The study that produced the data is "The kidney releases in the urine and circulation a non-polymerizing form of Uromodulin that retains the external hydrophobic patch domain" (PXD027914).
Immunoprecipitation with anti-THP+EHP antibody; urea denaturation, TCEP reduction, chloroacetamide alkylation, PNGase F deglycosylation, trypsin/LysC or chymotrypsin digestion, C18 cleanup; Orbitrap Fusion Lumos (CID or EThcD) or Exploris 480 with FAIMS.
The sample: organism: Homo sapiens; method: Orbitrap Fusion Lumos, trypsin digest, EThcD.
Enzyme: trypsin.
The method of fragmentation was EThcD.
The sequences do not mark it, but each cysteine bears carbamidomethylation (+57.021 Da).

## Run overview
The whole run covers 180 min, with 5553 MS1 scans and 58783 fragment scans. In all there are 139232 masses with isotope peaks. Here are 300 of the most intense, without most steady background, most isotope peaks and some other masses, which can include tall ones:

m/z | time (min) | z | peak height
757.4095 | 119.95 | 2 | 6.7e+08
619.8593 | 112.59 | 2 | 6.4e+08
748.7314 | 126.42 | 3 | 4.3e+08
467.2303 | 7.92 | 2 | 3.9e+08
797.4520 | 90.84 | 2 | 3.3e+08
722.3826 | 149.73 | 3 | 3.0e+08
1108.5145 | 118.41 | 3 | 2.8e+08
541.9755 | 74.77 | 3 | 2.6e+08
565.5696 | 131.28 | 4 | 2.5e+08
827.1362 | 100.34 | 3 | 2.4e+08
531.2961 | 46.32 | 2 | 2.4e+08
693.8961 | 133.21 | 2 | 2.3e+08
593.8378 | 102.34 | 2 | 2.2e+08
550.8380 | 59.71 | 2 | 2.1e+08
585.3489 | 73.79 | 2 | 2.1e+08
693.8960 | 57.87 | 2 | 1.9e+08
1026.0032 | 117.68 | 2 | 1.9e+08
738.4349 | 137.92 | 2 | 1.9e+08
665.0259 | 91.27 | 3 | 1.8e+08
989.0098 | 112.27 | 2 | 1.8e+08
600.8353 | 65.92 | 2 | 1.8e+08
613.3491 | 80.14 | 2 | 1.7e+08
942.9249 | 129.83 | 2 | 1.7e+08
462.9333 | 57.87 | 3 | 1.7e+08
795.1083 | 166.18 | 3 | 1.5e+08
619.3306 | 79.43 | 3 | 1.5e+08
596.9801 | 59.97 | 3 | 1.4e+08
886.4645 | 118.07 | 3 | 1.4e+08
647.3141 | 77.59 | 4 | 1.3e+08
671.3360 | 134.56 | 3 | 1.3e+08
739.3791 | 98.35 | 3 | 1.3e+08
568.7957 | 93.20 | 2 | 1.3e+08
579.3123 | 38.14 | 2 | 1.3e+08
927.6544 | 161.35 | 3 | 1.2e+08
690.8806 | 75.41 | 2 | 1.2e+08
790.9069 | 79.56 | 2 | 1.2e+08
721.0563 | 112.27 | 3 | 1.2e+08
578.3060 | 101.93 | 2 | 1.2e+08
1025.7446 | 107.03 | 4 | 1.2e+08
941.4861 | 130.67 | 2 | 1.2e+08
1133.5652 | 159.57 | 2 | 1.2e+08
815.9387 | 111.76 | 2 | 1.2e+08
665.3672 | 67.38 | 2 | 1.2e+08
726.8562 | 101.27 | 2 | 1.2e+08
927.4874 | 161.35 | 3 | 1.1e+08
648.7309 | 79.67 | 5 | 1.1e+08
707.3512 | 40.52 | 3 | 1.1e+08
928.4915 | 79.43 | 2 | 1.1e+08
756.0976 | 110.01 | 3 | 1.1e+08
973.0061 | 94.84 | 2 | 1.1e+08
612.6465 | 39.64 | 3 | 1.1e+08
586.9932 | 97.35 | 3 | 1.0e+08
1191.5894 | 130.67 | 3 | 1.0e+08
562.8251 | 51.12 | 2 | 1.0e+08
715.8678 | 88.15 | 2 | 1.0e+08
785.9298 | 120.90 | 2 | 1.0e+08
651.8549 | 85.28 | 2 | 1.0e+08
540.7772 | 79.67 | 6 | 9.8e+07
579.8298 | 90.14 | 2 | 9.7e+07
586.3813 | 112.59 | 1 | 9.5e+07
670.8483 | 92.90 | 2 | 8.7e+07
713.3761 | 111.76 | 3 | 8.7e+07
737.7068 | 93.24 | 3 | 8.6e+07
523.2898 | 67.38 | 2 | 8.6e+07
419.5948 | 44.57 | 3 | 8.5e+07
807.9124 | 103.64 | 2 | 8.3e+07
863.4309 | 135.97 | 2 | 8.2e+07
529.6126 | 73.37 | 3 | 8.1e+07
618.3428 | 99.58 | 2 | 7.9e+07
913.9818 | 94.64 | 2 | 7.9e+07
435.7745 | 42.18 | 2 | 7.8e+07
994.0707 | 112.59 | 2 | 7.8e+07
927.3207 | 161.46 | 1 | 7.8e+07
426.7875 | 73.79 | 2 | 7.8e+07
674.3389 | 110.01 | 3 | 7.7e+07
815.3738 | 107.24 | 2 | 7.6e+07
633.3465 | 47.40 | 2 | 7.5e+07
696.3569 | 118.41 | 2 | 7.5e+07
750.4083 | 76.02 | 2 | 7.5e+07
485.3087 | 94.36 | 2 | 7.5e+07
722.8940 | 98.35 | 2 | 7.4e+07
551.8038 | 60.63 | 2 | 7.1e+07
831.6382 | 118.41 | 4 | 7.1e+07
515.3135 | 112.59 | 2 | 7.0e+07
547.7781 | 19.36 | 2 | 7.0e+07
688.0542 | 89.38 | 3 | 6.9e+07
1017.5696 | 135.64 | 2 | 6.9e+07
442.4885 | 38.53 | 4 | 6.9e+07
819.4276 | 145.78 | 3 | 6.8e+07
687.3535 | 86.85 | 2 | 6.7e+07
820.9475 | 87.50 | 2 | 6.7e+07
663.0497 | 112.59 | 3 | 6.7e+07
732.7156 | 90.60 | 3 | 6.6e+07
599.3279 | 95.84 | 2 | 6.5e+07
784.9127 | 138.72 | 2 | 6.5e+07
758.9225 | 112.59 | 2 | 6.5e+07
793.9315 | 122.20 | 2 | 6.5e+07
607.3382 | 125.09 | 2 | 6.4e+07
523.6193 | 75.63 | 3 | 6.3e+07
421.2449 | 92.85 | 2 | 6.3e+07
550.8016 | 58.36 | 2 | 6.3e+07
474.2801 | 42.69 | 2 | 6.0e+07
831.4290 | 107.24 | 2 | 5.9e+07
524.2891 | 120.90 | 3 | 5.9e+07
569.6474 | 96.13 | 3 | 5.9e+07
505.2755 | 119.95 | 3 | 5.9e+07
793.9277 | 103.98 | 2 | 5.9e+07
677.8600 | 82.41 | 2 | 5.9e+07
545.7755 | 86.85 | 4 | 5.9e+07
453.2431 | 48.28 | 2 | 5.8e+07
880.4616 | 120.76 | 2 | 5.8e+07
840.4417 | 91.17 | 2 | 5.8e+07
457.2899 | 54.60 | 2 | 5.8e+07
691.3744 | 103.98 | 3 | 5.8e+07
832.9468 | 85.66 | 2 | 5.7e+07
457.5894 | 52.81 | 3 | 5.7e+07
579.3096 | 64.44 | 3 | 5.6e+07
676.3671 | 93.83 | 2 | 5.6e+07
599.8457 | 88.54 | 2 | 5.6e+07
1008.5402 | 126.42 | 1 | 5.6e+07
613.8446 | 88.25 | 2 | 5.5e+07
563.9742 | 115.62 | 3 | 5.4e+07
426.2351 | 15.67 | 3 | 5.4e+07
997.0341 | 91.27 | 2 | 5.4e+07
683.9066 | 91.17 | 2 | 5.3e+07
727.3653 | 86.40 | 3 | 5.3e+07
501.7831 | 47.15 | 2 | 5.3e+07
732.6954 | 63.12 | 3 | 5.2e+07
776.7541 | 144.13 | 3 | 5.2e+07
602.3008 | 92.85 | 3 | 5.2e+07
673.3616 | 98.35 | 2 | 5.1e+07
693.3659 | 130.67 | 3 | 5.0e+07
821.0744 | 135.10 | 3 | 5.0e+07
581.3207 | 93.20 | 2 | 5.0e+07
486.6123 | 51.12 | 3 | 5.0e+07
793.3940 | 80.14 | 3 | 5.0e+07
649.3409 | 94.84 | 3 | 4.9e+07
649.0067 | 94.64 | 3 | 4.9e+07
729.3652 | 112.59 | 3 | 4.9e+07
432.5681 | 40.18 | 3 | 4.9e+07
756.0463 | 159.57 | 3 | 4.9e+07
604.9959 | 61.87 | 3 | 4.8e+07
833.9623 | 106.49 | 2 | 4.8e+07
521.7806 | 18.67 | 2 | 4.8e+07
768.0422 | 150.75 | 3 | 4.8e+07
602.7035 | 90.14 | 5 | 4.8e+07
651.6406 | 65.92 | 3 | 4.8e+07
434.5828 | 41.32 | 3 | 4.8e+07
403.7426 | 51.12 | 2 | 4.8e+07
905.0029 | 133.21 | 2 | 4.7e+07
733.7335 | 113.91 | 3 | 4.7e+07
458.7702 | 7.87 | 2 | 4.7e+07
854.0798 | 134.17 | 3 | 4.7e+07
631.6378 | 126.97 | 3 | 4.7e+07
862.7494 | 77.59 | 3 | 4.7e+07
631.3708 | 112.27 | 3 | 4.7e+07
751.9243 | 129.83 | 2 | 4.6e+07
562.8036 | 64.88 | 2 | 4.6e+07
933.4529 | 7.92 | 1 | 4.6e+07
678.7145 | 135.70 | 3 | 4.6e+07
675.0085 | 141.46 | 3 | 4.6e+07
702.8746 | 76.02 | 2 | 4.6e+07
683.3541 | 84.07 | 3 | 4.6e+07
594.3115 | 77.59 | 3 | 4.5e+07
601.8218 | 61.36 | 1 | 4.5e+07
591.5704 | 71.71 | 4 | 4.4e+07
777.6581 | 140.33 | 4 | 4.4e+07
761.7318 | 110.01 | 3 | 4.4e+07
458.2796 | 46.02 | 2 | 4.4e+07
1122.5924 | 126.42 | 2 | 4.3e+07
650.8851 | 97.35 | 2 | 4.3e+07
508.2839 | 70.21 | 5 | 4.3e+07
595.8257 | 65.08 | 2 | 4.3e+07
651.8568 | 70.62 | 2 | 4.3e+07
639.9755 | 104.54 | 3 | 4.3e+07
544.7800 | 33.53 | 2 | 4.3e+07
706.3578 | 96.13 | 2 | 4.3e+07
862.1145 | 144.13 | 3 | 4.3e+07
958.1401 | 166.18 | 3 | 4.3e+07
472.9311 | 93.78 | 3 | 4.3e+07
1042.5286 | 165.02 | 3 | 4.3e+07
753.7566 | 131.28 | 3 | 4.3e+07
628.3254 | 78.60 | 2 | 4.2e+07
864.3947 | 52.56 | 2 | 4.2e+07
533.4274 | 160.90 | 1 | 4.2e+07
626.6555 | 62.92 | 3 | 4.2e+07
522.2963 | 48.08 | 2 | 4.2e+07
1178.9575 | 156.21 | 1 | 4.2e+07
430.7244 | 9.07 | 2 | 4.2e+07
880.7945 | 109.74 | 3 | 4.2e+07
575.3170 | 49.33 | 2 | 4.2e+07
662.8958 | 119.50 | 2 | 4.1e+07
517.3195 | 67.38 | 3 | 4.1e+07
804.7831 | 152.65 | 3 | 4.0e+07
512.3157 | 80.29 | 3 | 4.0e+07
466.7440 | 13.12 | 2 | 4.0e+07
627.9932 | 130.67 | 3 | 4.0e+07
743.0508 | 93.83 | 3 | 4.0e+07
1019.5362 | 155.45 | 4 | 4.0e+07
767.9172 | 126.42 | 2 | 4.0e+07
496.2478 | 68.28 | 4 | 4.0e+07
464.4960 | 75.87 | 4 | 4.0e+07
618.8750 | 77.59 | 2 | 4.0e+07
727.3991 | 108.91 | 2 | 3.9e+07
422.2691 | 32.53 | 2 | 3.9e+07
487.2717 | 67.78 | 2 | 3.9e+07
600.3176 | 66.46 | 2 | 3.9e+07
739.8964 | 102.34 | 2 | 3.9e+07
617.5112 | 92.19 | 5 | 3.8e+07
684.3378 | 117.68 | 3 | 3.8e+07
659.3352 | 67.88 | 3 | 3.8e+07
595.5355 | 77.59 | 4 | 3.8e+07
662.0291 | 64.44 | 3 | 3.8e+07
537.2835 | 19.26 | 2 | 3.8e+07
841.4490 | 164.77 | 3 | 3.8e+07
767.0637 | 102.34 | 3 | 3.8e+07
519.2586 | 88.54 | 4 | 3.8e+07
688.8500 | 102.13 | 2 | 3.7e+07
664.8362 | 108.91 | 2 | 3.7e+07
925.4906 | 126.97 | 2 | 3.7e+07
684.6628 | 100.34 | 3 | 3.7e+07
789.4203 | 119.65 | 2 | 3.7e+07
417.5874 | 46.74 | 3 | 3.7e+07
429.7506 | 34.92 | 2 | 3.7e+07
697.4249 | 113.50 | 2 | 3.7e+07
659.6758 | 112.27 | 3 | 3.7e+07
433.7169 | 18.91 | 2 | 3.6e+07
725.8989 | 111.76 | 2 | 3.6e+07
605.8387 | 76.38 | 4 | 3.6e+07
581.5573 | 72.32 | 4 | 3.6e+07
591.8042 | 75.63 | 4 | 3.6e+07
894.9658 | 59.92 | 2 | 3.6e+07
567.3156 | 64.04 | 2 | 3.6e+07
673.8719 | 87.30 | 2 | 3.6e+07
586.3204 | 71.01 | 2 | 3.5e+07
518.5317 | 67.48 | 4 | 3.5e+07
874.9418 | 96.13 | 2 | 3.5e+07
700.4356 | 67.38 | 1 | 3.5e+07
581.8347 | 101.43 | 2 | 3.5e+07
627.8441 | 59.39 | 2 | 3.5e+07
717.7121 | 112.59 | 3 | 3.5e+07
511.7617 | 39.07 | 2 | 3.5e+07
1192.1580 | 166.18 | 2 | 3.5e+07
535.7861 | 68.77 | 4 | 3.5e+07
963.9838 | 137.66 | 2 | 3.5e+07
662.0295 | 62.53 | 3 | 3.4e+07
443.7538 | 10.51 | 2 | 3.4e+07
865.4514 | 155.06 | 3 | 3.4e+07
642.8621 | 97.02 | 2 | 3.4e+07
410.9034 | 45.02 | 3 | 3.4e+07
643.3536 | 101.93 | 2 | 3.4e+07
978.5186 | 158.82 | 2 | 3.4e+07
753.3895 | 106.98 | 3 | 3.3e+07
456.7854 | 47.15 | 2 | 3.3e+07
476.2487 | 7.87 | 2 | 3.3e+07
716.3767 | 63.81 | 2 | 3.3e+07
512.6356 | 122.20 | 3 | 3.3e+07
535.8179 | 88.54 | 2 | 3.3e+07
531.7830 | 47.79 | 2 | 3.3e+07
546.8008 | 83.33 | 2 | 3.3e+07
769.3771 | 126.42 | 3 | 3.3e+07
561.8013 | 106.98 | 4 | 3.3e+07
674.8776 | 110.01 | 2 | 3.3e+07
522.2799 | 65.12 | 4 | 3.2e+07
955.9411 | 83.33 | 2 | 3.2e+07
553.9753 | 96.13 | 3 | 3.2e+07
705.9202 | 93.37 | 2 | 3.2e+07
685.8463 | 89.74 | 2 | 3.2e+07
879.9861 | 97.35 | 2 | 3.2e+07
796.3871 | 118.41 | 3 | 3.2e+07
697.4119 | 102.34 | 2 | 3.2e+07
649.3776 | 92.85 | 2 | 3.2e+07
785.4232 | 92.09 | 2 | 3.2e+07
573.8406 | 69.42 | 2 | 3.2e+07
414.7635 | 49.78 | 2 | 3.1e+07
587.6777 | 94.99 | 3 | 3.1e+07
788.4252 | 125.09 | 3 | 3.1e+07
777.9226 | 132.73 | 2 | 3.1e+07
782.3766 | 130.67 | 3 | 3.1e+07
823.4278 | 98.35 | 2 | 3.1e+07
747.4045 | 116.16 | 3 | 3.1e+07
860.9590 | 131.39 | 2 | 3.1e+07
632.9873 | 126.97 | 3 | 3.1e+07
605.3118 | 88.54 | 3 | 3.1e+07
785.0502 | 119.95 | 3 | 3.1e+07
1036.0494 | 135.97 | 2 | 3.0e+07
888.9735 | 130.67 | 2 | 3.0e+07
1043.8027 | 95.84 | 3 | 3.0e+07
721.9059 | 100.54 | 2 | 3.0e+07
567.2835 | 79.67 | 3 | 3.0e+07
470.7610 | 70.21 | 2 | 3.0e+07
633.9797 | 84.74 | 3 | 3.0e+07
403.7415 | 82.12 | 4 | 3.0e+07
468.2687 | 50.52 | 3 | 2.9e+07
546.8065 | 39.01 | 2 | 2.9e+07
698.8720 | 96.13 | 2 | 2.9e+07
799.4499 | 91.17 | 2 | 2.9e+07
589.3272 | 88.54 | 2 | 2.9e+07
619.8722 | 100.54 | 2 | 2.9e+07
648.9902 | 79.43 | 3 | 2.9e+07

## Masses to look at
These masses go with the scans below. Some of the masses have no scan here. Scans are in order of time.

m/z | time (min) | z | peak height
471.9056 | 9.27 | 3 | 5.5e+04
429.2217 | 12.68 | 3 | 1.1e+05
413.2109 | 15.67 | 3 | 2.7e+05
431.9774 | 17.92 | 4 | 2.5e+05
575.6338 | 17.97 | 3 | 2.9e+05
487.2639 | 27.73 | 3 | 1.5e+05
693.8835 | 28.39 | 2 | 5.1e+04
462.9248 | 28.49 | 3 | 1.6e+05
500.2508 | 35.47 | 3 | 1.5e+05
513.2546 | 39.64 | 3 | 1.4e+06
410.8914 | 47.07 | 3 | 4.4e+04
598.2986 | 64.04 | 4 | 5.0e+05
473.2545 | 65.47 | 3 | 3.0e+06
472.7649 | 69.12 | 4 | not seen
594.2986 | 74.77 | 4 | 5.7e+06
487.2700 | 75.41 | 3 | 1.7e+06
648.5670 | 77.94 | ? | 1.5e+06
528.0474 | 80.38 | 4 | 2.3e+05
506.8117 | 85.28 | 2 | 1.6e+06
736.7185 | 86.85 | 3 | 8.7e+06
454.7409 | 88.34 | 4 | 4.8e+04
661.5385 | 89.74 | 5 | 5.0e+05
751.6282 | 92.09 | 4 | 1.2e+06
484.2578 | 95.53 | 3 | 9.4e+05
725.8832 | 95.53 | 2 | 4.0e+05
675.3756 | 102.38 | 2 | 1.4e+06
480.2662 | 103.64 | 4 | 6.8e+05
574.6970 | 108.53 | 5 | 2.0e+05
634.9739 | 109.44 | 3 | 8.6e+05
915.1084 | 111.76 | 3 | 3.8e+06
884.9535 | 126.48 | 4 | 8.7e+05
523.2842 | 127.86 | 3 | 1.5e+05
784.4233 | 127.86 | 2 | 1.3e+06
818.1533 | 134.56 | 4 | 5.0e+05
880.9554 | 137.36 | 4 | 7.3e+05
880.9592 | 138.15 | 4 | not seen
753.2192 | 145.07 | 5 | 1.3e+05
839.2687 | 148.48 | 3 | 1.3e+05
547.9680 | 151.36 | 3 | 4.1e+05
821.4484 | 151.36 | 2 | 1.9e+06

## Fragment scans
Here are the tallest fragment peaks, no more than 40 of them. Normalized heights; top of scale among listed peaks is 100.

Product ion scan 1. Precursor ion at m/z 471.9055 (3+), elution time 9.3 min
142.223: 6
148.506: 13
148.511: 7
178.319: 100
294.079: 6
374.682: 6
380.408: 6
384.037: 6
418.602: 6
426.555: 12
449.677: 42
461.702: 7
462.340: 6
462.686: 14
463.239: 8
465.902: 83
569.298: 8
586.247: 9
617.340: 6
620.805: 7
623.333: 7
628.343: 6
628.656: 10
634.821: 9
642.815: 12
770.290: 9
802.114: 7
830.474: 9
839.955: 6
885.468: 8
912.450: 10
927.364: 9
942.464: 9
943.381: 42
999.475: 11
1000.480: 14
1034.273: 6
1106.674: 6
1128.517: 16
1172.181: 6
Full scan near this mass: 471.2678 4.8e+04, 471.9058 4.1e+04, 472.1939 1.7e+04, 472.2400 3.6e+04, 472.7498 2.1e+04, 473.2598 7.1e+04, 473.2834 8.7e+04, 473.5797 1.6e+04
Ion assignments: 465.902 -> prec-18^3+, 569.298 -> y9^2+, 586.247 -> c4, 634.821 -> z10^2+, 642.815 -> c10^2+, 830.474 -> z7+1, 912.450 -> c7, 999.475 -> c8, 1000.480 -> c8 13C, 1128.517 -> c9
Ranked matches:
* EFYEKPTSERK (99%)

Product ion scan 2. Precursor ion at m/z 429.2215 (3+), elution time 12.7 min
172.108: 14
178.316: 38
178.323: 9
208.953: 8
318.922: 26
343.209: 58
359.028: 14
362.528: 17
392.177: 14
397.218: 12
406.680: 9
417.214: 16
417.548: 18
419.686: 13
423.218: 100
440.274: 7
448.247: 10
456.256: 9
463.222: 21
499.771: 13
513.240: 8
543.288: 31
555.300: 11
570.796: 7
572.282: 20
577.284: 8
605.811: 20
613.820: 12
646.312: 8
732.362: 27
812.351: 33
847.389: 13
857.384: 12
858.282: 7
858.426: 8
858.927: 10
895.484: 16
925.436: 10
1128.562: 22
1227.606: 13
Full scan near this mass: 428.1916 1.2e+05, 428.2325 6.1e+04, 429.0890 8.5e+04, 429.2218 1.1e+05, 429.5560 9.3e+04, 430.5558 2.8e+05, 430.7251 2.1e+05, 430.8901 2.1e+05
Ion assignments: 172.108 -> y3^2+, 343.209 -> y3, 362.528 -> y10^3+, 392.177 -> c4, 406.680 -> b8-18^2+, 423.218 -> prec-18^3+, 440.274 -> z4, 448.247 -> z8^2+, 456.256 -> y8^2+, 463.222 -> b9-18^2+, 499.771 -> y9^2+, 513.240 -> b5-18, 543.288 -> y10^2+, 555.300 -> z5, 570.796 -> z11^2+, 732.362 -> c7, 812.351 -> b8-18, 847.389 -> c8, 895.484 -> z8, 925.436 -> b9-18, 1128.562 -> c11
Ranked matches:
* EASSRPSDLPAR (99%)

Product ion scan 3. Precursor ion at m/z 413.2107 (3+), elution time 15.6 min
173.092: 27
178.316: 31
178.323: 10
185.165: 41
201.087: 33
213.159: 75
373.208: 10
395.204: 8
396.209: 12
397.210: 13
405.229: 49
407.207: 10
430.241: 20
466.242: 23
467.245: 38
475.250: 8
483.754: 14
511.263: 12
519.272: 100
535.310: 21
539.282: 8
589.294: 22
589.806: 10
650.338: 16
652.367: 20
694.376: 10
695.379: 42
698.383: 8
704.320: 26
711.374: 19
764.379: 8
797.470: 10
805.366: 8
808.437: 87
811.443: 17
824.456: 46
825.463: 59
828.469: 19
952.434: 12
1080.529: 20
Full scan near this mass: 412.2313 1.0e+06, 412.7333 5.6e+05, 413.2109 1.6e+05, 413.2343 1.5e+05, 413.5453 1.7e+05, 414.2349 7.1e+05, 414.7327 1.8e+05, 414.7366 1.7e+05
Ion assignments: 173.092 -> a2, 201.087 -> b2, 407.207 -> prec-18^3+, 475.250 -> c5, 483.754 -> y8^2+, 511.263 -> z9^2+, 519.272 -> y9^2+, 535.310 -> z4, 589.294 -> c6, 650.338 -> z5, 704.320 -> c7, 764.379 -> z6, 805.366 -> c8, 952.434 -> c9, 1080.529 -> c10
Ranked matches:
* AEASVNDTFKR (99%)

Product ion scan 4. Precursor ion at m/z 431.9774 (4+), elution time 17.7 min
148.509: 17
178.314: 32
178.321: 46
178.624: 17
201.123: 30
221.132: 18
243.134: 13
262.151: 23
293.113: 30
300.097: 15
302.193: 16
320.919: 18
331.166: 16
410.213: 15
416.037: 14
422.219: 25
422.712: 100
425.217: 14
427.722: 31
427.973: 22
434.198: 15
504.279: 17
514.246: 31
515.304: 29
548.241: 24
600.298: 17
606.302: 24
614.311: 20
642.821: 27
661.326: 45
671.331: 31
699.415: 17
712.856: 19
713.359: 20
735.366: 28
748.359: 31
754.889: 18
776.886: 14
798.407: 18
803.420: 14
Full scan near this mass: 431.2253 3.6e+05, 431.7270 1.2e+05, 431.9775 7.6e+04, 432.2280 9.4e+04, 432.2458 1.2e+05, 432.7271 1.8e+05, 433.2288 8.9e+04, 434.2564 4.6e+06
Ion assignments: 221.132 -> b4^2+, 302.193 -> c2, 427.722 -> prec-17^4+, 427.973 -> prec-17^4+ 13C, 514.246 -> c9^2+, 515.304 -> c5, 606.302 -> z11^2+, 614.311 -> y11^2+, 642.821 -> y12^2+, 671.331 -> y13^2+, 699.415 -> z7, 712.856 -> z14^2+, 713.359 -> z14^2+ 13C, 754.889 -> c14^2+, 776.886 -> z15^2+, 798.407 -> c15^2+
Ranked matches:
* RQVGGNCTHLGTIPSK (99%)

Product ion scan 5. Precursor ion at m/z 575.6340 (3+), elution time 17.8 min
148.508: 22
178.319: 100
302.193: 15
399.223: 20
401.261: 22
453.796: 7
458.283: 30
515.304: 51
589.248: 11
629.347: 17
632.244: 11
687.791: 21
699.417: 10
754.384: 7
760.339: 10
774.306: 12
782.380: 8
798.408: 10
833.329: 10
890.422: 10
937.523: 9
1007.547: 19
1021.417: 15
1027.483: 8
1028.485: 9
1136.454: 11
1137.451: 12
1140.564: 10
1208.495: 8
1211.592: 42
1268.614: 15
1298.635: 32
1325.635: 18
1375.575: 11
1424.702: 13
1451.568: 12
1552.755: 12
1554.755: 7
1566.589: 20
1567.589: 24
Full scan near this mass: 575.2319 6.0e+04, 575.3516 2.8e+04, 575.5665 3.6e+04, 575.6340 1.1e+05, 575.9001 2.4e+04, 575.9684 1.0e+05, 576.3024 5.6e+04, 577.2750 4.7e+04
The same neutral mass as scan 4, at another charge and at about the same time. The peaks in common include that scan's c2, c5, c15^2+ and z7.
Ion assignments: 302.193 -> c2, 399.223 -> TIPS internal, 401.261 -> c3, 458.283 -> c4, 515.304 -> c5, 629.347 -> c6, 699.417 -> z7, 798.408 -> c15^2+, 890.422 -> c8, 937.523 -> z9, 1027.483 -> c9, 1028.485 -> c9 13C, 1140.564 -> c10, 1211.592 -> z11, 1268.614 -> z12, 1298.635 -> c12, 1325.635 -> z13, 1424.702 -> z14, 1552.755 -> z15
Ranked matches:
* RQVGGNCTHLGTIPSK (99%)

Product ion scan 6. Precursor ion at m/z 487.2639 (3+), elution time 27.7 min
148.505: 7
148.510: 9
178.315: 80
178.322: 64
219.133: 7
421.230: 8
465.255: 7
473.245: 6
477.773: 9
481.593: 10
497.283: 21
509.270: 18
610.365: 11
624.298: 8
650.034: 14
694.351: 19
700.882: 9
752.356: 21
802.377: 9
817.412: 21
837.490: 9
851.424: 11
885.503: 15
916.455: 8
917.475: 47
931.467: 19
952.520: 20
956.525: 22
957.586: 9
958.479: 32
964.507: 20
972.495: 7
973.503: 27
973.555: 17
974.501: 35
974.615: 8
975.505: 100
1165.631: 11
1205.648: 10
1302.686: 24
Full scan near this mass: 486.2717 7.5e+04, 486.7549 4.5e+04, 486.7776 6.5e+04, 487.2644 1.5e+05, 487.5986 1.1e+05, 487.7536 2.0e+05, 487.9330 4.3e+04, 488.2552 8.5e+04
Ion assignments: 497.283 -> c4, 509.270 -> z4, 610.365 -> c5, 624.298 -> z5, 752.356 -> z7, 837.490 -> c8, 851.424 -> z8, 917.475 -> b9-18, 952.520 -> c9, 964.507 -> z9, 1165.631 -> c11, 1205.648 -> z11, 1302.686 -> c12
Ranked matches:
* HTLQLVAGDNVHR (99%)

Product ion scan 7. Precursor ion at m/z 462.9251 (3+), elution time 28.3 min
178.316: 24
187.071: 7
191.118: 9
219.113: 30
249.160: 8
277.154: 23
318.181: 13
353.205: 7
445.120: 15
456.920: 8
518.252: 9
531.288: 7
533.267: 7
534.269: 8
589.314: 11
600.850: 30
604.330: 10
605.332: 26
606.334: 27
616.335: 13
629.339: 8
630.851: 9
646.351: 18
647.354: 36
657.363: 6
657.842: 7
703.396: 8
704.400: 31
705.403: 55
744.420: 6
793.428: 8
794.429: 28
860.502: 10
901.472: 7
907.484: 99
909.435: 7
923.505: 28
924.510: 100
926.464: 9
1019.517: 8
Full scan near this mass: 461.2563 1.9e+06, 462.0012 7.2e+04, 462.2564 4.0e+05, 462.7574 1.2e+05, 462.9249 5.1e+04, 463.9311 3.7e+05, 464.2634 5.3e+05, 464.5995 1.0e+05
Ion assignments: 187.071 -> b2, 456.920 -> prec-18^3+, 600.850 -> y12^2+, 629.339 -> c13^2+, 657.363 -> z13^2+, 703.396 -> z7+1, 901.472 -> c10
Ranked matches:
* GEGAQLLTGGKVEK (90%)

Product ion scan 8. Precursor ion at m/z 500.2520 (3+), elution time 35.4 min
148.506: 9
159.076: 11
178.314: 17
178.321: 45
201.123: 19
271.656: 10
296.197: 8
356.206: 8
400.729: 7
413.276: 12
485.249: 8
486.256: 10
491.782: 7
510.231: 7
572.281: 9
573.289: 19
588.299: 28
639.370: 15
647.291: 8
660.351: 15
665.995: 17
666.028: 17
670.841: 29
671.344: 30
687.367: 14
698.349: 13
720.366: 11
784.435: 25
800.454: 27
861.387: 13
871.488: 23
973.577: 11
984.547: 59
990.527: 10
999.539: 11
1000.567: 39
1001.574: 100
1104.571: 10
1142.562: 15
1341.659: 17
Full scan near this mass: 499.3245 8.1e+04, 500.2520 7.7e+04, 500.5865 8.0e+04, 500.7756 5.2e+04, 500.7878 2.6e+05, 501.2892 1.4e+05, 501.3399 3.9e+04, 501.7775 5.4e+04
Ion assignments: 159.076 -> b2, 271.656 -> y5^2+, 356.206 -> y3-18, 510.231 -> c5, 639.370 -> z6, 647.291 -> c6, 670.841 -> y12^2+, 671.344 -> y12^2+ 13C, 698.349 -> z13^2+, 861.387 -> c8, 990.527 -> z9, 1104.571 -> z10, 1142.562 -> c11, 1341.659 -> c13
Ranked matches:
* SAGYNHVDLPAAQR (99%)

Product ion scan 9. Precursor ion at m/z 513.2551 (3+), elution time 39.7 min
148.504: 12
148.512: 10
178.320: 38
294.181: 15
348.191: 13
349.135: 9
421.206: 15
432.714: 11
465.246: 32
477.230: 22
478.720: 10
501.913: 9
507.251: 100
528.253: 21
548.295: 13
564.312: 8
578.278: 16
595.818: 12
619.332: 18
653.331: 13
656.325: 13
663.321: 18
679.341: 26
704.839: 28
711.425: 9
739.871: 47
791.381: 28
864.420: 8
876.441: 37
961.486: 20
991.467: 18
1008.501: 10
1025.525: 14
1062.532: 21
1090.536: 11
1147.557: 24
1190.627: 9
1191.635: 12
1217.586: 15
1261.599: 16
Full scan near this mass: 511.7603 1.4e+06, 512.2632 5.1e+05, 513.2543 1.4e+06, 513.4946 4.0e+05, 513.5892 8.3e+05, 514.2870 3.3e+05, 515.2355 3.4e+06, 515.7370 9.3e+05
Ion assignments: 294.181 -> y2, 349.135 -> c3, 421.206 -> b8-18^2+, 432.714 -> y8^2+, 465.246 -> y4, 477.230 -> c4, 478.720 -> b9-18^2+, 507.251 -> prec-18^3+, 528.253 -> b10-18^2+, 548.295 -> z5, 564.312 -> y5, 578.278 -> c5, 595.818 -> z11^2+, 653.331 -> z12^2+, 656.325 -> b6-18, 663.321 -> z6, 679.341 -> y6, 704.839 -> c13^2+, 791.381 -> z7, 864.420 -> y8, 876.441 -> c8, 961.486 -> z9, 991.467 -> c9, 1062.532 -> z10, 1090.536 -> c10, 1147.557 -> c11, 1190.627 -> z11, 1191.635 -> z11+1, 1261.599 -> c12
Ranked matches:
* ESDKTLGQDVGNFK (99%)

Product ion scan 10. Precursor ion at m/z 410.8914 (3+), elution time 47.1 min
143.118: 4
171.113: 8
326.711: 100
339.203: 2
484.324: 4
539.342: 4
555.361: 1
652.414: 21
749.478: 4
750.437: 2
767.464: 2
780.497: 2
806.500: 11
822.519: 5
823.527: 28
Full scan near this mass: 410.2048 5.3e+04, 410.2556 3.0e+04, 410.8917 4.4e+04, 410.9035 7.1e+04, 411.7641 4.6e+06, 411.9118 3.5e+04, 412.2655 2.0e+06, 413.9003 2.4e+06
Ion assignments: none made
Ranked matches: unassigned

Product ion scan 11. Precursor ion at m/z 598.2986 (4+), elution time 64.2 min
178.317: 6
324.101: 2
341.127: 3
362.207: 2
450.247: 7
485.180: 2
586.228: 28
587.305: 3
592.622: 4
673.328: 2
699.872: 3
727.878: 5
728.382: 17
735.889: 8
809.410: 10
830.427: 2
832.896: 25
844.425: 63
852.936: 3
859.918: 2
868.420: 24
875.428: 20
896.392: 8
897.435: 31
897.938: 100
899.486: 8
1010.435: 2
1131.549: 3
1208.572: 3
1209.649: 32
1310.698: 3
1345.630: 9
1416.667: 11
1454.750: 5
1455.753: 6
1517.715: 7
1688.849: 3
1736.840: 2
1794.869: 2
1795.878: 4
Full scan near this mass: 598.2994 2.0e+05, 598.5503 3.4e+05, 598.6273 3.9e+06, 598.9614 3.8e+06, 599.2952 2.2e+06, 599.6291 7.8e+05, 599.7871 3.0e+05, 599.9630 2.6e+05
Ion assignments: 673.328 -> z6, 859.918 -> c14^2+
Ranked matches:
* WLPVM(+15.99)ATSHYELEKNPTTEK (60%)

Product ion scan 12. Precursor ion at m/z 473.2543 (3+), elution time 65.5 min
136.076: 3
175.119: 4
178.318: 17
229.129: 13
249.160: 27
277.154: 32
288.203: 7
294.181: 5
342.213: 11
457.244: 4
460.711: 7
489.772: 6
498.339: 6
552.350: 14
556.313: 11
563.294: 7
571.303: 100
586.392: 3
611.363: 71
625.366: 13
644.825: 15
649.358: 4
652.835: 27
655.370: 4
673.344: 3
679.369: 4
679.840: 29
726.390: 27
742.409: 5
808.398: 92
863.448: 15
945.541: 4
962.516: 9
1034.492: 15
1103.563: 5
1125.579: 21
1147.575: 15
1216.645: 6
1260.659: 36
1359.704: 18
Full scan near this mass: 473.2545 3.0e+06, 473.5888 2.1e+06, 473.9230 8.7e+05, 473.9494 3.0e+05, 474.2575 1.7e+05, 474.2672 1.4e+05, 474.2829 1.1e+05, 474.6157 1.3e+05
Ion assignments: 136.076 -> immonium Y, 175.119 -> y1, 249.160 -> a2, 277.154 -> b2, 288.203 -> y2, 294.181 -> c2, 457.244 -> c3, 460.711 -> b7^2+, 489.772 -> y8^2+, 498.339 -> y4, 556.313 -> c4, 563.294 -> z9^2+, 571.303 -> y9^2+, 611.363 -> z5, 644.825 -> z10^2+, 652.835 -> y10^2+, 726.390 -> z6, 742.409 -> y6, 808.398 -> c6, 863.448 -> z7, 962.516 -> z8, 1034.492 -> c8, 1125.579 -> z9, 1147.575 -> c9, 1260.659 -> c10
Ranked matches:
* LYYVHDEPLLR (99%)

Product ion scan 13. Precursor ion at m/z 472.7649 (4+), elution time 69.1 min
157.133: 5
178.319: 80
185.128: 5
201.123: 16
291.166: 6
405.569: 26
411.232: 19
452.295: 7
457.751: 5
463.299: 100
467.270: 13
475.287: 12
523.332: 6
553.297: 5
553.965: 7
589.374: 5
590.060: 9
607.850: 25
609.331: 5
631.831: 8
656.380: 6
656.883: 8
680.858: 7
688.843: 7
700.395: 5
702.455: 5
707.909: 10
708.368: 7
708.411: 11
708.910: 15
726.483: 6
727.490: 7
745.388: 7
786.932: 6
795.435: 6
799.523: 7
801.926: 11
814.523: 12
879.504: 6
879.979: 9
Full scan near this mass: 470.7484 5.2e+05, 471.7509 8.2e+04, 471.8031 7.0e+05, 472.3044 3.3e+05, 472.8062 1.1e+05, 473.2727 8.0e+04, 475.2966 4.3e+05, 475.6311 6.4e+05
Ion assignments: 157.133 -> a2, 185.128 -> b2, 411.232 -> z10^3+, 680.858 -> z11^2+, 688.843 -> c12^2+, 745.388 -> c13^2+, 786.932 -> z13^2+, 795.435 -> c7, 801.926 -> c14^2+, 879.979 -> c15^2+
Ranked matches:
* LADLVEHHLDTDLLRK (80%)

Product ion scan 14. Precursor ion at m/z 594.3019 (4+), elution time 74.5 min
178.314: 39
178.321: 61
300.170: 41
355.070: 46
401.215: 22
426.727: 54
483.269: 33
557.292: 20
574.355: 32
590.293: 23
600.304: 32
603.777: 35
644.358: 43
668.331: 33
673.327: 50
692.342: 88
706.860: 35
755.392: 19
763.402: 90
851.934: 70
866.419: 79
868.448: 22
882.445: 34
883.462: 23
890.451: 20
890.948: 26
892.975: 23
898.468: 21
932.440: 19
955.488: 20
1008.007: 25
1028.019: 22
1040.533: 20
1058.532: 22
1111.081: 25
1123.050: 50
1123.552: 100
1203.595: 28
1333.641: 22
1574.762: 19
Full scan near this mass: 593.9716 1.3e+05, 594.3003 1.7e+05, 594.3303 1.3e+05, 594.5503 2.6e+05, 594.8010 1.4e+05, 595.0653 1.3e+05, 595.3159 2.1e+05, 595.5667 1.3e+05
Ion assignments: 300.170 -> b2, 401.215 -> z7^2+, 557.292 -> y5-18, 644.358 -> c5, 668.331 -> z11^2+, 673.327 -> z6, 692.342 -> y18^3+, 851.934 -> c14^2+, 866.419 -> z15^2+, 1008.007 -> c17^2+, 1040.533 -> c9, 1058.532 -> c18^2+, 1123.050 -> c19^2+, 1123.552 -> c19^2+ 13C, 1203.595 -> c10, 1574.762 -> c13
Ranked matches:
* WLPVMATSHYELEKNPTTEK (90%)

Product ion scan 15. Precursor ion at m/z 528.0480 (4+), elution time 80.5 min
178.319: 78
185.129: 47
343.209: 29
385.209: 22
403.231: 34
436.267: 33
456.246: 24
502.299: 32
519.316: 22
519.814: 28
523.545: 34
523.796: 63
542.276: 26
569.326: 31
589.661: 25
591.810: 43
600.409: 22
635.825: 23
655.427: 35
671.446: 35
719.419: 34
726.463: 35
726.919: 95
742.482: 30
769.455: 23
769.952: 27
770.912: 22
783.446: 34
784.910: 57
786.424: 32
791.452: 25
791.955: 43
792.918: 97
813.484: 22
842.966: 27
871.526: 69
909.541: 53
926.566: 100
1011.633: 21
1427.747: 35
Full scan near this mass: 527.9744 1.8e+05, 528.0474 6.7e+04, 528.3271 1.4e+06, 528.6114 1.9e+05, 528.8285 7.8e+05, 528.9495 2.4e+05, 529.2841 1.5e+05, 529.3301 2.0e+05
Ion assignments: 343.209 -> y3, 523.545 -> prec-18^4+, 523.796 -> prec-17^4+, 589.661 -> b16^3+, 635.825 -> y11^2+, 786.424 -> c14^2+, 842.966 -> c15^2+
Ranked matches:
* KIQLAATLDEEGRELVPAR (90%)
Looks chimeric with: LAEAALNLIK/2 at m/z 528.33, with 185.129 -> b2, 385.209 -> b4, 456.246 -> b5, 600.409 -> y5, 671.446 -> y6, 742.482 -> y7, 871.526 -> y8, 909.541 -> b9

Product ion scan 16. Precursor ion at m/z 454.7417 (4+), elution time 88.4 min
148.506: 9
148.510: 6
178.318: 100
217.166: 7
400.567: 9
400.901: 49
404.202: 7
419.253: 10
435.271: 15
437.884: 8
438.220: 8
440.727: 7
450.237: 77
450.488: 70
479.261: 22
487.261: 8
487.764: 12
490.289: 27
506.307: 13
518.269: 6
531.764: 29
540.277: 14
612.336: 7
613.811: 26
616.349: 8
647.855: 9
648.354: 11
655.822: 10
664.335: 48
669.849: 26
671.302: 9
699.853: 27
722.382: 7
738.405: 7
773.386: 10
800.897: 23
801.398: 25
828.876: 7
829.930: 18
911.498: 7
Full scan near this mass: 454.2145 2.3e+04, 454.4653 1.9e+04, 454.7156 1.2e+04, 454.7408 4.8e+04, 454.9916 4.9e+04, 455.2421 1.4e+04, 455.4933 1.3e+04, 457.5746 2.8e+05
Ion assignments: 217.166 -> c2, 419.253 -> z3, 435.271 -> y3, 440.727 -> c8^2+, 450.237 -> prec-18^4+, 450.488 -> prec-17^4+, 479.261 -> c4, 490.289 -> z4, 506.307 -> y4, 531.764 -> b10^2+, 540.277 -> c10^2+, 612.336 -> z11^2+, 613.811 -> c11^2+, 655.822 -> b12^2+, 664.335 -> c12^2+, 669.849 -> z12^2+, 699.853 -> c13^2+, 722.382 -> c6, 738.405 -> z6, 773.386 -> c14^2+, 800.897 -> z14^2+, 801.398 -> z14^2+ 13C, 829.930 -> c15^2+
Ranked matches:
* AKDFDKASQAFTAFLR (99%)

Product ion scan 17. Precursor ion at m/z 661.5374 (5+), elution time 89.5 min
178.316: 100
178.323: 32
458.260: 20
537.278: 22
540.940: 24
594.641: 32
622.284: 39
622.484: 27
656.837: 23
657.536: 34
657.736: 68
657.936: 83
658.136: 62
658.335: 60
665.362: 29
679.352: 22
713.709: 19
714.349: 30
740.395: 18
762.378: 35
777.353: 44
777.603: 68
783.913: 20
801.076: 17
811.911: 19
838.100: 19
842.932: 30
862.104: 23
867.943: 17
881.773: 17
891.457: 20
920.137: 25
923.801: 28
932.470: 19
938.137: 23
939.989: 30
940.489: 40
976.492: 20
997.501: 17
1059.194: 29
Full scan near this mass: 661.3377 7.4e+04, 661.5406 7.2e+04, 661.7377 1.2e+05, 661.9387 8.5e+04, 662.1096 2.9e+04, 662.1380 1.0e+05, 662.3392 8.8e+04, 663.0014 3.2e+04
Ion assignments: 537.278 -> c5, 594.641 -> y16^3+, 657.936 -> prec-18^5+, 658.136 -> prec-17^5+, 658.335 -> prec-17^5+ 13C, 665.362 -> y12^2+, 679.352 -> c7, 838.100 -> z22^3+, 842.932 -> y15^2+, 891.457 -> y16^2+, 939.989 -> z17^2+, 940.489 -> z17^2+ 13C, 997.501 -> z18^2+
Ranked matches:
* IHPGDAANKNLYDLPPEEAKEIPQVCGSLK (50%)

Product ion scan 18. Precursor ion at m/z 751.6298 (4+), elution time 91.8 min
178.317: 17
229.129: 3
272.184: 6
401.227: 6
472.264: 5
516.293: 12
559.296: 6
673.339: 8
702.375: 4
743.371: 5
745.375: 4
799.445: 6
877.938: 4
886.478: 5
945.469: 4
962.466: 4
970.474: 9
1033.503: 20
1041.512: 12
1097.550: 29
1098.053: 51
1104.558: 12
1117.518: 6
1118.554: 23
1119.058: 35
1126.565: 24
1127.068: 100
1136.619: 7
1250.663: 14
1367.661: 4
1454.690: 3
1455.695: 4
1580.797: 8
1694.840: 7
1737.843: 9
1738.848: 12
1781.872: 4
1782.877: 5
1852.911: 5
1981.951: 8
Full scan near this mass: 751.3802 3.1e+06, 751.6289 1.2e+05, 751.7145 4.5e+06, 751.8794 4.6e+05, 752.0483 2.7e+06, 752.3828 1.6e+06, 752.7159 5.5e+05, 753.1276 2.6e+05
Ion assignments: none made
Ranked matches:
* VAAGAPILAQQHVEESCNINPTFFHPR (50%)
* LM(+15.99)AAMTFVAAGVATANAFAAVDPSIPSYTK with an M+1 precursor (10%)

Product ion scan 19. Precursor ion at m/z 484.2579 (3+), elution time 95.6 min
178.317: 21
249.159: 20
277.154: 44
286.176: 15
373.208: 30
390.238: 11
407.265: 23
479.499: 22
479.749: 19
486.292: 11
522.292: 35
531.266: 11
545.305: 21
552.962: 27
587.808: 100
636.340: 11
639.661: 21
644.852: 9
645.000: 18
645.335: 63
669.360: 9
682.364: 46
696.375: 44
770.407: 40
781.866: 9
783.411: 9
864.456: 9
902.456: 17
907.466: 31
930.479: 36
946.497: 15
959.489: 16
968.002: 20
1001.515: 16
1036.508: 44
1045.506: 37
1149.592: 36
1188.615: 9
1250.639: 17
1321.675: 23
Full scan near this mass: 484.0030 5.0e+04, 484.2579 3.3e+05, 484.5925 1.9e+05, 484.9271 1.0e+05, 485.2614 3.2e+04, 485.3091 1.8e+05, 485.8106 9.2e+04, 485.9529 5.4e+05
Ion assignments: 249.159 -> a2, 277.154 -> b2, 286.176 -> LTA internal, 390.238 -> b3, 407.265 -> c3, 522.292 -> c4, 531.266 -> y9^2+, 545.305 -> z5, 587.808 -> y10^2+, 636.340 -> z11^2+, 669.360 -> c5, 682.364 -> z6, 770.407 -> c6, 783.411 -> z7, 907.466 -> c7, 930.479 -> z8, 946.497 -> y8, 1036.508 -> c8, 1045.506 -> z9, 1149.592 -> c9, 1250.639 -> c10, 1321.675 -> c11
Ranked matches:
* YLIDFTHELTAK (99%)

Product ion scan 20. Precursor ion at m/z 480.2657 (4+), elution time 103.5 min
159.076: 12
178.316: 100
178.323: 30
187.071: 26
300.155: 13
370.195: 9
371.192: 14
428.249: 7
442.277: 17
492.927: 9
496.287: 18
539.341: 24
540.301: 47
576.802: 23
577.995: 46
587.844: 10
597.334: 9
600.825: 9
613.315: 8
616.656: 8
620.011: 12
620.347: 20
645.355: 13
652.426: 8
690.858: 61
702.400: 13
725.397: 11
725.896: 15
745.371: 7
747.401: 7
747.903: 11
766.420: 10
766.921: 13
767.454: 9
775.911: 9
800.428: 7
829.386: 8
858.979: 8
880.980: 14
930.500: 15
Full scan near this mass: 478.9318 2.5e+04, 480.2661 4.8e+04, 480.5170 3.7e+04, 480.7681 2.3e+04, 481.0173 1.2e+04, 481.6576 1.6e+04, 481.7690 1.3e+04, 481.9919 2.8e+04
Ion assignments: 159.076 -> a2, 187.071 -> b2, 300.155 -> b3, 371.192 -> b4, 428.249 -> KADI internal, 442.277 -> y4, 492.927 -> b14^3+, 539.341 -> z5, 540.301 -> y15^3+, 576.802 -> c11^2+, 577.995 -> y16^3+, 587.844 -> z11^2+, 613.315 -> b6, 645.355 -> z12^2+, 652.426 -> z6, 690.858 -> c13^2+, 745.371 -> c7, 747.401 -> c14^2+, 747.903 -> c14^2+ 13C, 766.420 -> z14^2+, 766.921 -> z14^2+ 13C, 767.454 -> z7, 775.911 -> c15^2+, 880.980 -> c17^2+
Ranked matches:
* DALAEIDAHKADILGLPR (99%)

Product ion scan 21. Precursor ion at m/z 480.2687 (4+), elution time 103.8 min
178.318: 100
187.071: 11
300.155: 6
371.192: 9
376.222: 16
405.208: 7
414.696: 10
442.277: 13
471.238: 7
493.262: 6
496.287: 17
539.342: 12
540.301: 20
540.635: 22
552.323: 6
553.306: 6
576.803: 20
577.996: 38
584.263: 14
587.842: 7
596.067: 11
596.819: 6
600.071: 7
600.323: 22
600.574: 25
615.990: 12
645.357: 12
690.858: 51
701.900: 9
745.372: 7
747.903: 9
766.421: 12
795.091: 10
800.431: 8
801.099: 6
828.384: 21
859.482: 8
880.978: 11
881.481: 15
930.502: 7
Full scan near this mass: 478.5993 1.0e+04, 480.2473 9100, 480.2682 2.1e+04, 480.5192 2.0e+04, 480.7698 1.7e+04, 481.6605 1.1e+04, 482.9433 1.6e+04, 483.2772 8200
The same precursor as scan 20 and at about the same time. Shared peaks include that scan's c17^2+, y4, y15^3+, y16^3+, z5, z11^2+, z12^2+ and z14^2+.
Ion assignments: 187.071 -> b2, 300.155 -> b3, 371.192 -> b4, 442.277 -> y4, 539.342 -> z5, 540.301 -> y15^3+, 540.635 -> y15^3+ 13C, 552.323 -> z10^2+, 576.803 -> c11^2+, 577.996 -> y16^3+, 587.842 -> z11^2+, 645.357 -> z12^2+, 690.858 -> c13^2+, 701.900 -> z13^2+, 745.372 -> c7, 766.421 -> z14^2+, 880.978 -> c17^2+, 881.481 -> c17^2+ 13C
Ranked matches:
* DALAEIDAHKADILGLPR (90%)

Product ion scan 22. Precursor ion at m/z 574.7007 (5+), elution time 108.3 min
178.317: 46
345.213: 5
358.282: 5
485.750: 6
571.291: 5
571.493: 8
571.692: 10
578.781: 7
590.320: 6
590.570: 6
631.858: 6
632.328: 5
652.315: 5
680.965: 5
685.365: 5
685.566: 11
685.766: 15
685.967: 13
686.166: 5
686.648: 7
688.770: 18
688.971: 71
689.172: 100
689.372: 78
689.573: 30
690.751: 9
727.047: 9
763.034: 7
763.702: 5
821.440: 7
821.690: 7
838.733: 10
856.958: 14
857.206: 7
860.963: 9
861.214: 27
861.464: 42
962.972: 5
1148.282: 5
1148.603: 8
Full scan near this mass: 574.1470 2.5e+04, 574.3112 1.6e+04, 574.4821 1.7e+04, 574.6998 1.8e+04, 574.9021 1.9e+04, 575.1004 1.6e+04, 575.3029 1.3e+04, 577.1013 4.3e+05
Ion assignments: none made
Ranked matches: no confident match

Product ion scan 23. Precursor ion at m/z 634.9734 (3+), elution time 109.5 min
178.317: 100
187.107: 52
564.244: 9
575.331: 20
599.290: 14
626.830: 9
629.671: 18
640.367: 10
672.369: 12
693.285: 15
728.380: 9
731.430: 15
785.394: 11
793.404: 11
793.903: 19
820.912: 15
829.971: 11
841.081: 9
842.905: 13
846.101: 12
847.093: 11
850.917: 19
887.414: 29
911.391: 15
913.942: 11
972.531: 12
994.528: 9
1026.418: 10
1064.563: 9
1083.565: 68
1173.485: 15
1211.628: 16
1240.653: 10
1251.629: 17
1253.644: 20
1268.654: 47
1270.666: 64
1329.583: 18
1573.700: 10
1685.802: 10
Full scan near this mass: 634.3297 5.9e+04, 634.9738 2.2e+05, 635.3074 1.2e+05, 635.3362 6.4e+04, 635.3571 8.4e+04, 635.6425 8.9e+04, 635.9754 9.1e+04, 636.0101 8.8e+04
Ion assignments: 564.244 -> c5, 575.331 -> z5, 693.285 -> c6, 731.430 -> z6, 785.394 -> z13^2+, 793.404 -> y13^2+, 793.903 -> y13^2+ 13C, 842.905 -> z14^2+, 850.917 -> y14^2+, 887.414 -> c15^2+, 911.391 -> c8, 994.528 -> z8+1, 1026.418 -> c9, 1064.563 -> z9, 1173.485 -> c10, 1211.628 -> z10, 1329.583 -> c11, 1573.700 -> c13, 1685.802 -> z14+1
Ranked matches:
* MADTQEFADFRFPLSK (99%)

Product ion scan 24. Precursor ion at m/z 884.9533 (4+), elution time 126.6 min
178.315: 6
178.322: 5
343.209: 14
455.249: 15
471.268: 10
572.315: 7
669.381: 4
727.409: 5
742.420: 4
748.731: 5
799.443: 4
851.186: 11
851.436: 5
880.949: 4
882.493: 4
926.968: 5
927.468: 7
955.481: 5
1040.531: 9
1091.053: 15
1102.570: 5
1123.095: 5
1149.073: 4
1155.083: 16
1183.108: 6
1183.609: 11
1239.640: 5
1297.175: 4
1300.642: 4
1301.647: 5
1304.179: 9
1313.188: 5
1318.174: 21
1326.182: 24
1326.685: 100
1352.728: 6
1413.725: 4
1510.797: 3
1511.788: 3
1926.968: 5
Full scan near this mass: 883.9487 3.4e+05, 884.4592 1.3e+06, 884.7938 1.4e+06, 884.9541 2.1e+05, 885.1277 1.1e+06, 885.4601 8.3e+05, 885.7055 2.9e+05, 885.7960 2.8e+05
Ion assignments: 799.443 -> y9-17, 1511.788 -> c29^2+
Ranked matches:
* TDKPIVVVGSMRPGTAMSADGM(+15.99)LNLYNAVAVAGSK (25%)
* TDKPIVVVGSM(+15.99)RPGTAMSADGMLNLYNAVAVAGSK (20%)
* TDKPIVVVGSMRPGTAM(+15.99)SADGMLNLYNAVAVAGSK (15%)
Looks chimeric with: AAQLPPPFDRELSAMEVGGITQPAR/3 at m/z 884.46, with 343.209 -> y3, 471.268 -> y4, 572.315 -> y5, 742.420 -> y7

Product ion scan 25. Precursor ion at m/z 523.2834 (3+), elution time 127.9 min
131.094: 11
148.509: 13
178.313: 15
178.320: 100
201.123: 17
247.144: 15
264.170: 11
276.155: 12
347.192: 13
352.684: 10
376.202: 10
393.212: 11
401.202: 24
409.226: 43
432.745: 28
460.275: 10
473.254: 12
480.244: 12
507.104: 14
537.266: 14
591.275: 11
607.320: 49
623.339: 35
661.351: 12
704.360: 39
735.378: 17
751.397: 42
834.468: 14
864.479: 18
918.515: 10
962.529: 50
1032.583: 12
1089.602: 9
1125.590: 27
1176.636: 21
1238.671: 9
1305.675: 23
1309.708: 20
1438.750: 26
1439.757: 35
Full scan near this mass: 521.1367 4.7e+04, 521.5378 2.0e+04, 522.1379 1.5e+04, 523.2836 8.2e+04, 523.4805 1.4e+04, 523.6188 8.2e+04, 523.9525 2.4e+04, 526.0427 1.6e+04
Ion assignments: 131.094 -> z1, 247.144 -> b2, 264.170 -> c2, 276.155 -> y2, 347.192 -> y3, 376.202 -> y6^2+, 393.212 -> c3, 432.745 -> y7^2+, 460.275 -> y4, 480.244 -> c4, 537.266 -> c5, 591.275 -> b6, 607.320 -> z5, 623.339 -> y5, 661.351 -> y12^2+, 704.360 -> b7, 735.378 -> z6, 751.397 -> y6, 834.468 -> c8, 864.479 -> y7, 962.529 -> c9, 1032.583 -> z9, 1089.602 -> z10, 1125.590 -> c10, 1176.636 -> z11, 1238.671 -> c11, 1305.675 -> z12, 1309.708 -> c12, 1438.750 -> c13, 1439.757 -> c13 13C
Ranked matches:
* VFESGAILQYLAEK (99%)

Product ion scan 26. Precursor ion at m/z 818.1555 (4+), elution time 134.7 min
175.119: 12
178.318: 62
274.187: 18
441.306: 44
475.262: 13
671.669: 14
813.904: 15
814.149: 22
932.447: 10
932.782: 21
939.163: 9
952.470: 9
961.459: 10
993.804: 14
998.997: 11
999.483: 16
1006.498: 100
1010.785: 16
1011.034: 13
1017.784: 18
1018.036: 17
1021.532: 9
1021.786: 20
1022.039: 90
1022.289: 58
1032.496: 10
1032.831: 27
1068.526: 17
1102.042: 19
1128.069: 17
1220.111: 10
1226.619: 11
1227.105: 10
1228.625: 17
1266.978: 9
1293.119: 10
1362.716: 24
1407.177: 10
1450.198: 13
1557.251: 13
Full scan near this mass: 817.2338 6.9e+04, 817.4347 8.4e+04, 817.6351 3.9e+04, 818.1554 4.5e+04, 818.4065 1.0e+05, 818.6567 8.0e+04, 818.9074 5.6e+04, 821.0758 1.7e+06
Ion assignments: 175.119 -> y1, 274.187 -> y2, 475.262 -> y4, 813.904 -> c15^2+, 932.447 -> b27^3+, 932.782 -> b27^3+ 13C, 952.470 -> y18^2+, 961.459 -> b28^3+, 998.997 -> c19^2+, 1032.496 -> b30^3+, 1032.831 -> b30^3+ 13C, 1068.526 -> c10, 1102.042 -> z21^2+, 1293.119 -> c25^2+, 1407.177 -> z27^2+, 1450.198 -> c28^2+
Ranked matches:
* FVGHAAAYAYLAMKDAIADSGLSEDQVSNVR (90%)

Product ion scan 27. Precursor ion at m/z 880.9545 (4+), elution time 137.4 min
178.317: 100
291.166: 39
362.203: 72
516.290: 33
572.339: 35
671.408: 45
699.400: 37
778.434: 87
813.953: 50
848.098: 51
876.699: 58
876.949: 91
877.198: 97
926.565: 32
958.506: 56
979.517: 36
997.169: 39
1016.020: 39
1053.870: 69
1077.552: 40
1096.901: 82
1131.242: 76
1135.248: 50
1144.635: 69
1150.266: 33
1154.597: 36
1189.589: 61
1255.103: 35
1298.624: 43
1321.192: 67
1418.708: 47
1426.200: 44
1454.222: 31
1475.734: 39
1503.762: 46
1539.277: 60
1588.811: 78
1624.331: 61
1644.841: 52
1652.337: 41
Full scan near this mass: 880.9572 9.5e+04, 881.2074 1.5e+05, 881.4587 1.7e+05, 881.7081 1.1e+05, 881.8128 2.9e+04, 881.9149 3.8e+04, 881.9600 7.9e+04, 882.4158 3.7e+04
Ion assignments: 291.166 -> y3, 362.203 -> y4, 516.290 -> z6, 572.339 -> c5, 671.408 -> c6, 699.400 -> c13^2+, 778.434 -> c15^2+, 813.953 -> c16^2+, 848.098 -> b25^3+, 876.699 -> prec-17^4+, 876.949 -> prec-17^4+ 13C, 877.198 -> prec-17^4+ 13C2, 926.565 -> c9, 958.506 -> c19^2+, 979.517 -> y10, 997.169 -> b29^3+, 1016.020 -> c20^2+, 1053.870 -> b31^3+, 1077.552 -> b32^3+, 1096.901 -> z33^3+, 1131.242 -> c34^3+, 1135.248 -> z34^3+, 1144.635 -> c11, 1189.589 -> z24^2+, 1255.103 -> z25^2+, 1298.624 -> z26^2+, 1418.708 -> c27^2+, 1426.200 -> z29^2+, 1454.222 -> c28^2+, 1475.734 -> z30^2+, 1503.762 -> c29^2+, 1539.277 -> c30^2+, 1588.811 -> y32^2+, 1624.331 -> c32^2+, 1644.841 -> z33^2+
Ranked matches:
* TDKPIVVVGSMRPGTAMSADGMLNLYNAVAVAGSK (99%)

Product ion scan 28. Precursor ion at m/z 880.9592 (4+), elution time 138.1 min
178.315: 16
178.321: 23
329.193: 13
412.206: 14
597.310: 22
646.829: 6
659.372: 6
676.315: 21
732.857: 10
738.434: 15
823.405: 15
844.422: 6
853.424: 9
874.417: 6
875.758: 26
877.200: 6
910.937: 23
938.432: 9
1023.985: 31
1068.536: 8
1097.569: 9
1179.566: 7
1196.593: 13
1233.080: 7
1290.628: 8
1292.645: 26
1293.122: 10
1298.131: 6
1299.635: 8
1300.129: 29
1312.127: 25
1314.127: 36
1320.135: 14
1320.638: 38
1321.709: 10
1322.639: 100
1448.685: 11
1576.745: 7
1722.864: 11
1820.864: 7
Ion assignments: 1298.131 -> y26-17^2+
Ranked matches:
* TDKPIVVVGSMRPGTAMSADGMLNLYNAVAVAGSK (60%)

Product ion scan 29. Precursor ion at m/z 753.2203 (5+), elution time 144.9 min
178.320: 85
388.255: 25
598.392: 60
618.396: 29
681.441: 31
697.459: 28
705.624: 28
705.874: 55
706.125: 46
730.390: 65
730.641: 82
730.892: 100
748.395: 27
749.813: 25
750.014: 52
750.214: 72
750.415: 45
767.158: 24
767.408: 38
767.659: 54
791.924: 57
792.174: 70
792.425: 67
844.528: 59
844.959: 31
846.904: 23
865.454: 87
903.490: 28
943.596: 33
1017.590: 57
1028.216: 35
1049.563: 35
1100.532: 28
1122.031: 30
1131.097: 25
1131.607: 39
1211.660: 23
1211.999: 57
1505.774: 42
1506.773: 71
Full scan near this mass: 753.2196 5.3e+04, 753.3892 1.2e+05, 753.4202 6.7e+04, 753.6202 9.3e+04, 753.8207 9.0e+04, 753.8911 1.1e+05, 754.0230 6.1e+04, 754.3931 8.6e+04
Ion assignments: 388.255 -> y3, 598.392 -> y5, 618.396 -> c5, 681.441 -> z6, 697.459 -> y6, 749.813 -> prec-17^5+, 750.014 -> prec-17^5+ 13C, 750.214 -> prec-17^5+ 13C2, 750.415 -> prec-17^5+ 13C3, 844.528 -> y7, 865.454 -> c15^2+, 943.596 -> y8, 1017.590 -> z19^2+, 1028.216 -> c28^3+, 1211.660 -> c33^3+, 1211.999 -> c33^3+ 13C
Ranked matches:
* VKPIYHSTYTGRPPDEPAILGVALNEVFVPILQK (60%)

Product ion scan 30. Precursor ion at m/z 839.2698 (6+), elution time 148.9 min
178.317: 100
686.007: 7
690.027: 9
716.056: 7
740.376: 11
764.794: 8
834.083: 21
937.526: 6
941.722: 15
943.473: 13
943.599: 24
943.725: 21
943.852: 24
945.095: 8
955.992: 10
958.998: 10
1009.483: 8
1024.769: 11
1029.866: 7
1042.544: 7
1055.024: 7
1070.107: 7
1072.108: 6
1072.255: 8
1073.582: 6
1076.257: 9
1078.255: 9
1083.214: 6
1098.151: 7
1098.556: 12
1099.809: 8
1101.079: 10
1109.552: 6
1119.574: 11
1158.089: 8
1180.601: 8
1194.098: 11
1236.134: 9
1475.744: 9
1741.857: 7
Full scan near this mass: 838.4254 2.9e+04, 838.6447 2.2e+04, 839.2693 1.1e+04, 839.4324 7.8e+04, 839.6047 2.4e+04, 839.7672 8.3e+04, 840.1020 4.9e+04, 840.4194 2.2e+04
Ion assignments: none made
Ranked matches: no confident match

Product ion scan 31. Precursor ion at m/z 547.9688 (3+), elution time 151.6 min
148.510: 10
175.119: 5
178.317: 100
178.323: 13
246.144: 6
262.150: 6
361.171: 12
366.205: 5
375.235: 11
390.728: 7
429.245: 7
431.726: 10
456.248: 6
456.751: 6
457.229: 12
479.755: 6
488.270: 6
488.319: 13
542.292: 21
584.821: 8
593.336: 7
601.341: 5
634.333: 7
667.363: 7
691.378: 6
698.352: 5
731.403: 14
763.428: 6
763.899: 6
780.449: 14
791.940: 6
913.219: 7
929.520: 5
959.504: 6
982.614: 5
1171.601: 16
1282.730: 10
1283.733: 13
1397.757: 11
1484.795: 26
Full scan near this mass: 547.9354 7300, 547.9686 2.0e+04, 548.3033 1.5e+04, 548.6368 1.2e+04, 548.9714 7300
Ion assignments: 175.119 -> y1, 246.144 -> c2, 262.150 -> y2, 361.171 -> c3, 366.205 -> y6^2+, 375.235 -> y3, 431.726 -> y7^2+, 457.229 -> b4, 479.755 -> y8-17^2+, 488.270 -> y8^2+, 488.319 -> y4, 542.292 -> prec-17^3+, 584.821 -> y10-17^2+, 593.336 -> y10^2+, 601.341 -> z5, 667.363 -> b6, 698.352 -> PLLMNE internal, 731.403 -> y6, 763.899 -> z13^2+, 780.449 -> b7, 959.504 -> z8, 1171.601 -> c10, 1282.730 -> z11, 1283.733 -> z11+1, 1397.757 -> c12, 1484.795 -> c13
Ranked matches:
* VEDIPLLMNELISR (99%)

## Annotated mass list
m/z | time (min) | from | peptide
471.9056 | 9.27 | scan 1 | EFYEKPTSERK
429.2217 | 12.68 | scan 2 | EASSRPSDLPAR
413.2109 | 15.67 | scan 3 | AEASVNDTFKR
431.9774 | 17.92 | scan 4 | RQVGGNCTHLGTIPSK
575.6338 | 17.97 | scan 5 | RQVGGNCTHLGTIPSK
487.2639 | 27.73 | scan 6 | HTLQLVAGDNVHR
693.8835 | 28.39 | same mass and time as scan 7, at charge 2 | GEGAQLLTGGKVEK
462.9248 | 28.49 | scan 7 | GEGAQLLTGGKVEK
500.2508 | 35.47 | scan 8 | SAGYNHVDLPAAQR
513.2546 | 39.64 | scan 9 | ESDKTLGQDVGNFK
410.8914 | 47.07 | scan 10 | unassigned
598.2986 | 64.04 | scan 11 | WLPVM(+15.99)ATSHYELEKNPTTEK (uncertain)
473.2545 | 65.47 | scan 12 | LYYVHDEPLLR
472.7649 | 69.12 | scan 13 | LADLVEHHLDTDLLRK (uncertain)
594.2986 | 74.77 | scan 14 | WLPVMATSHYELEKNPTTEK
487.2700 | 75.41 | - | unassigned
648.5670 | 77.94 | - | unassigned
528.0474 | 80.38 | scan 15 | KIQLAATLDEEGRELVPAR
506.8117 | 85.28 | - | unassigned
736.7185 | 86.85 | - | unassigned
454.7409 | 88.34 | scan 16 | AKDFDKASQAFTAFLR
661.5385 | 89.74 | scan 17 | IHPGDAANKNLYDLPPEEAKEIPQVCGSLK (uncertain)
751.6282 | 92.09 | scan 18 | VAAGAPILAQQHVEESCNINPTFFHPR (uncertain)
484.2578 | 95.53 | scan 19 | YLIDFTHELTAK
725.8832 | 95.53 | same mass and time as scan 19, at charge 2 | YLIDFTHELTAK
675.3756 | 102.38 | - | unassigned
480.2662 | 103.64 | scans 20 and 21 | DALAEIDAHKADILGLPR
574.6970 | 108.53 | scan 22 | unassigned
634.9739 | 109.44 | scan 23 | MADTQEFADFRFPLSK
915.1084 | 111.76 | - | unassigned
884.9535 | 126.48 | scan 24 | TDKPIVVVGSMRPGTAMSADGM(+15.99)LNLYNAVAVAGSK (only a guess)
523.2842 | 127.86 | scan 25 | VFESGAILQYLAEK
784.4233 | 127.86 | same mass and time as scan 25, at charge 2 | VFESGAILQYLAEK
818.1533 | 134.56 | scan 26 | FVGHAAAYAYLAMKDAIADSGLSEDQVSNVR
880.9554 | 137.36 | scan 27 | TDKPIVVVGSMRPGTAMSADGMLNLYNAVAVAGSK
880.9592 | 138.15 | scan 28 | TDKPIVVVGSMRPGTAMSADGMLNLYNAVAVAGSK (uncertain)
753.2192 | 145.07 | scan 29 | VKPIYHSTYTGRPPDEPAILGVALNEVFVPILQK (uncertain)
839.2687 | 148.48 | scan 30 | unassigned
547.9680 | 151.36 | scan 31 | VEDIPLLMNELISR
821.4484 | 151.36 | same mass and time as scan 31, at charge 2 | VEDIPLLMNELISR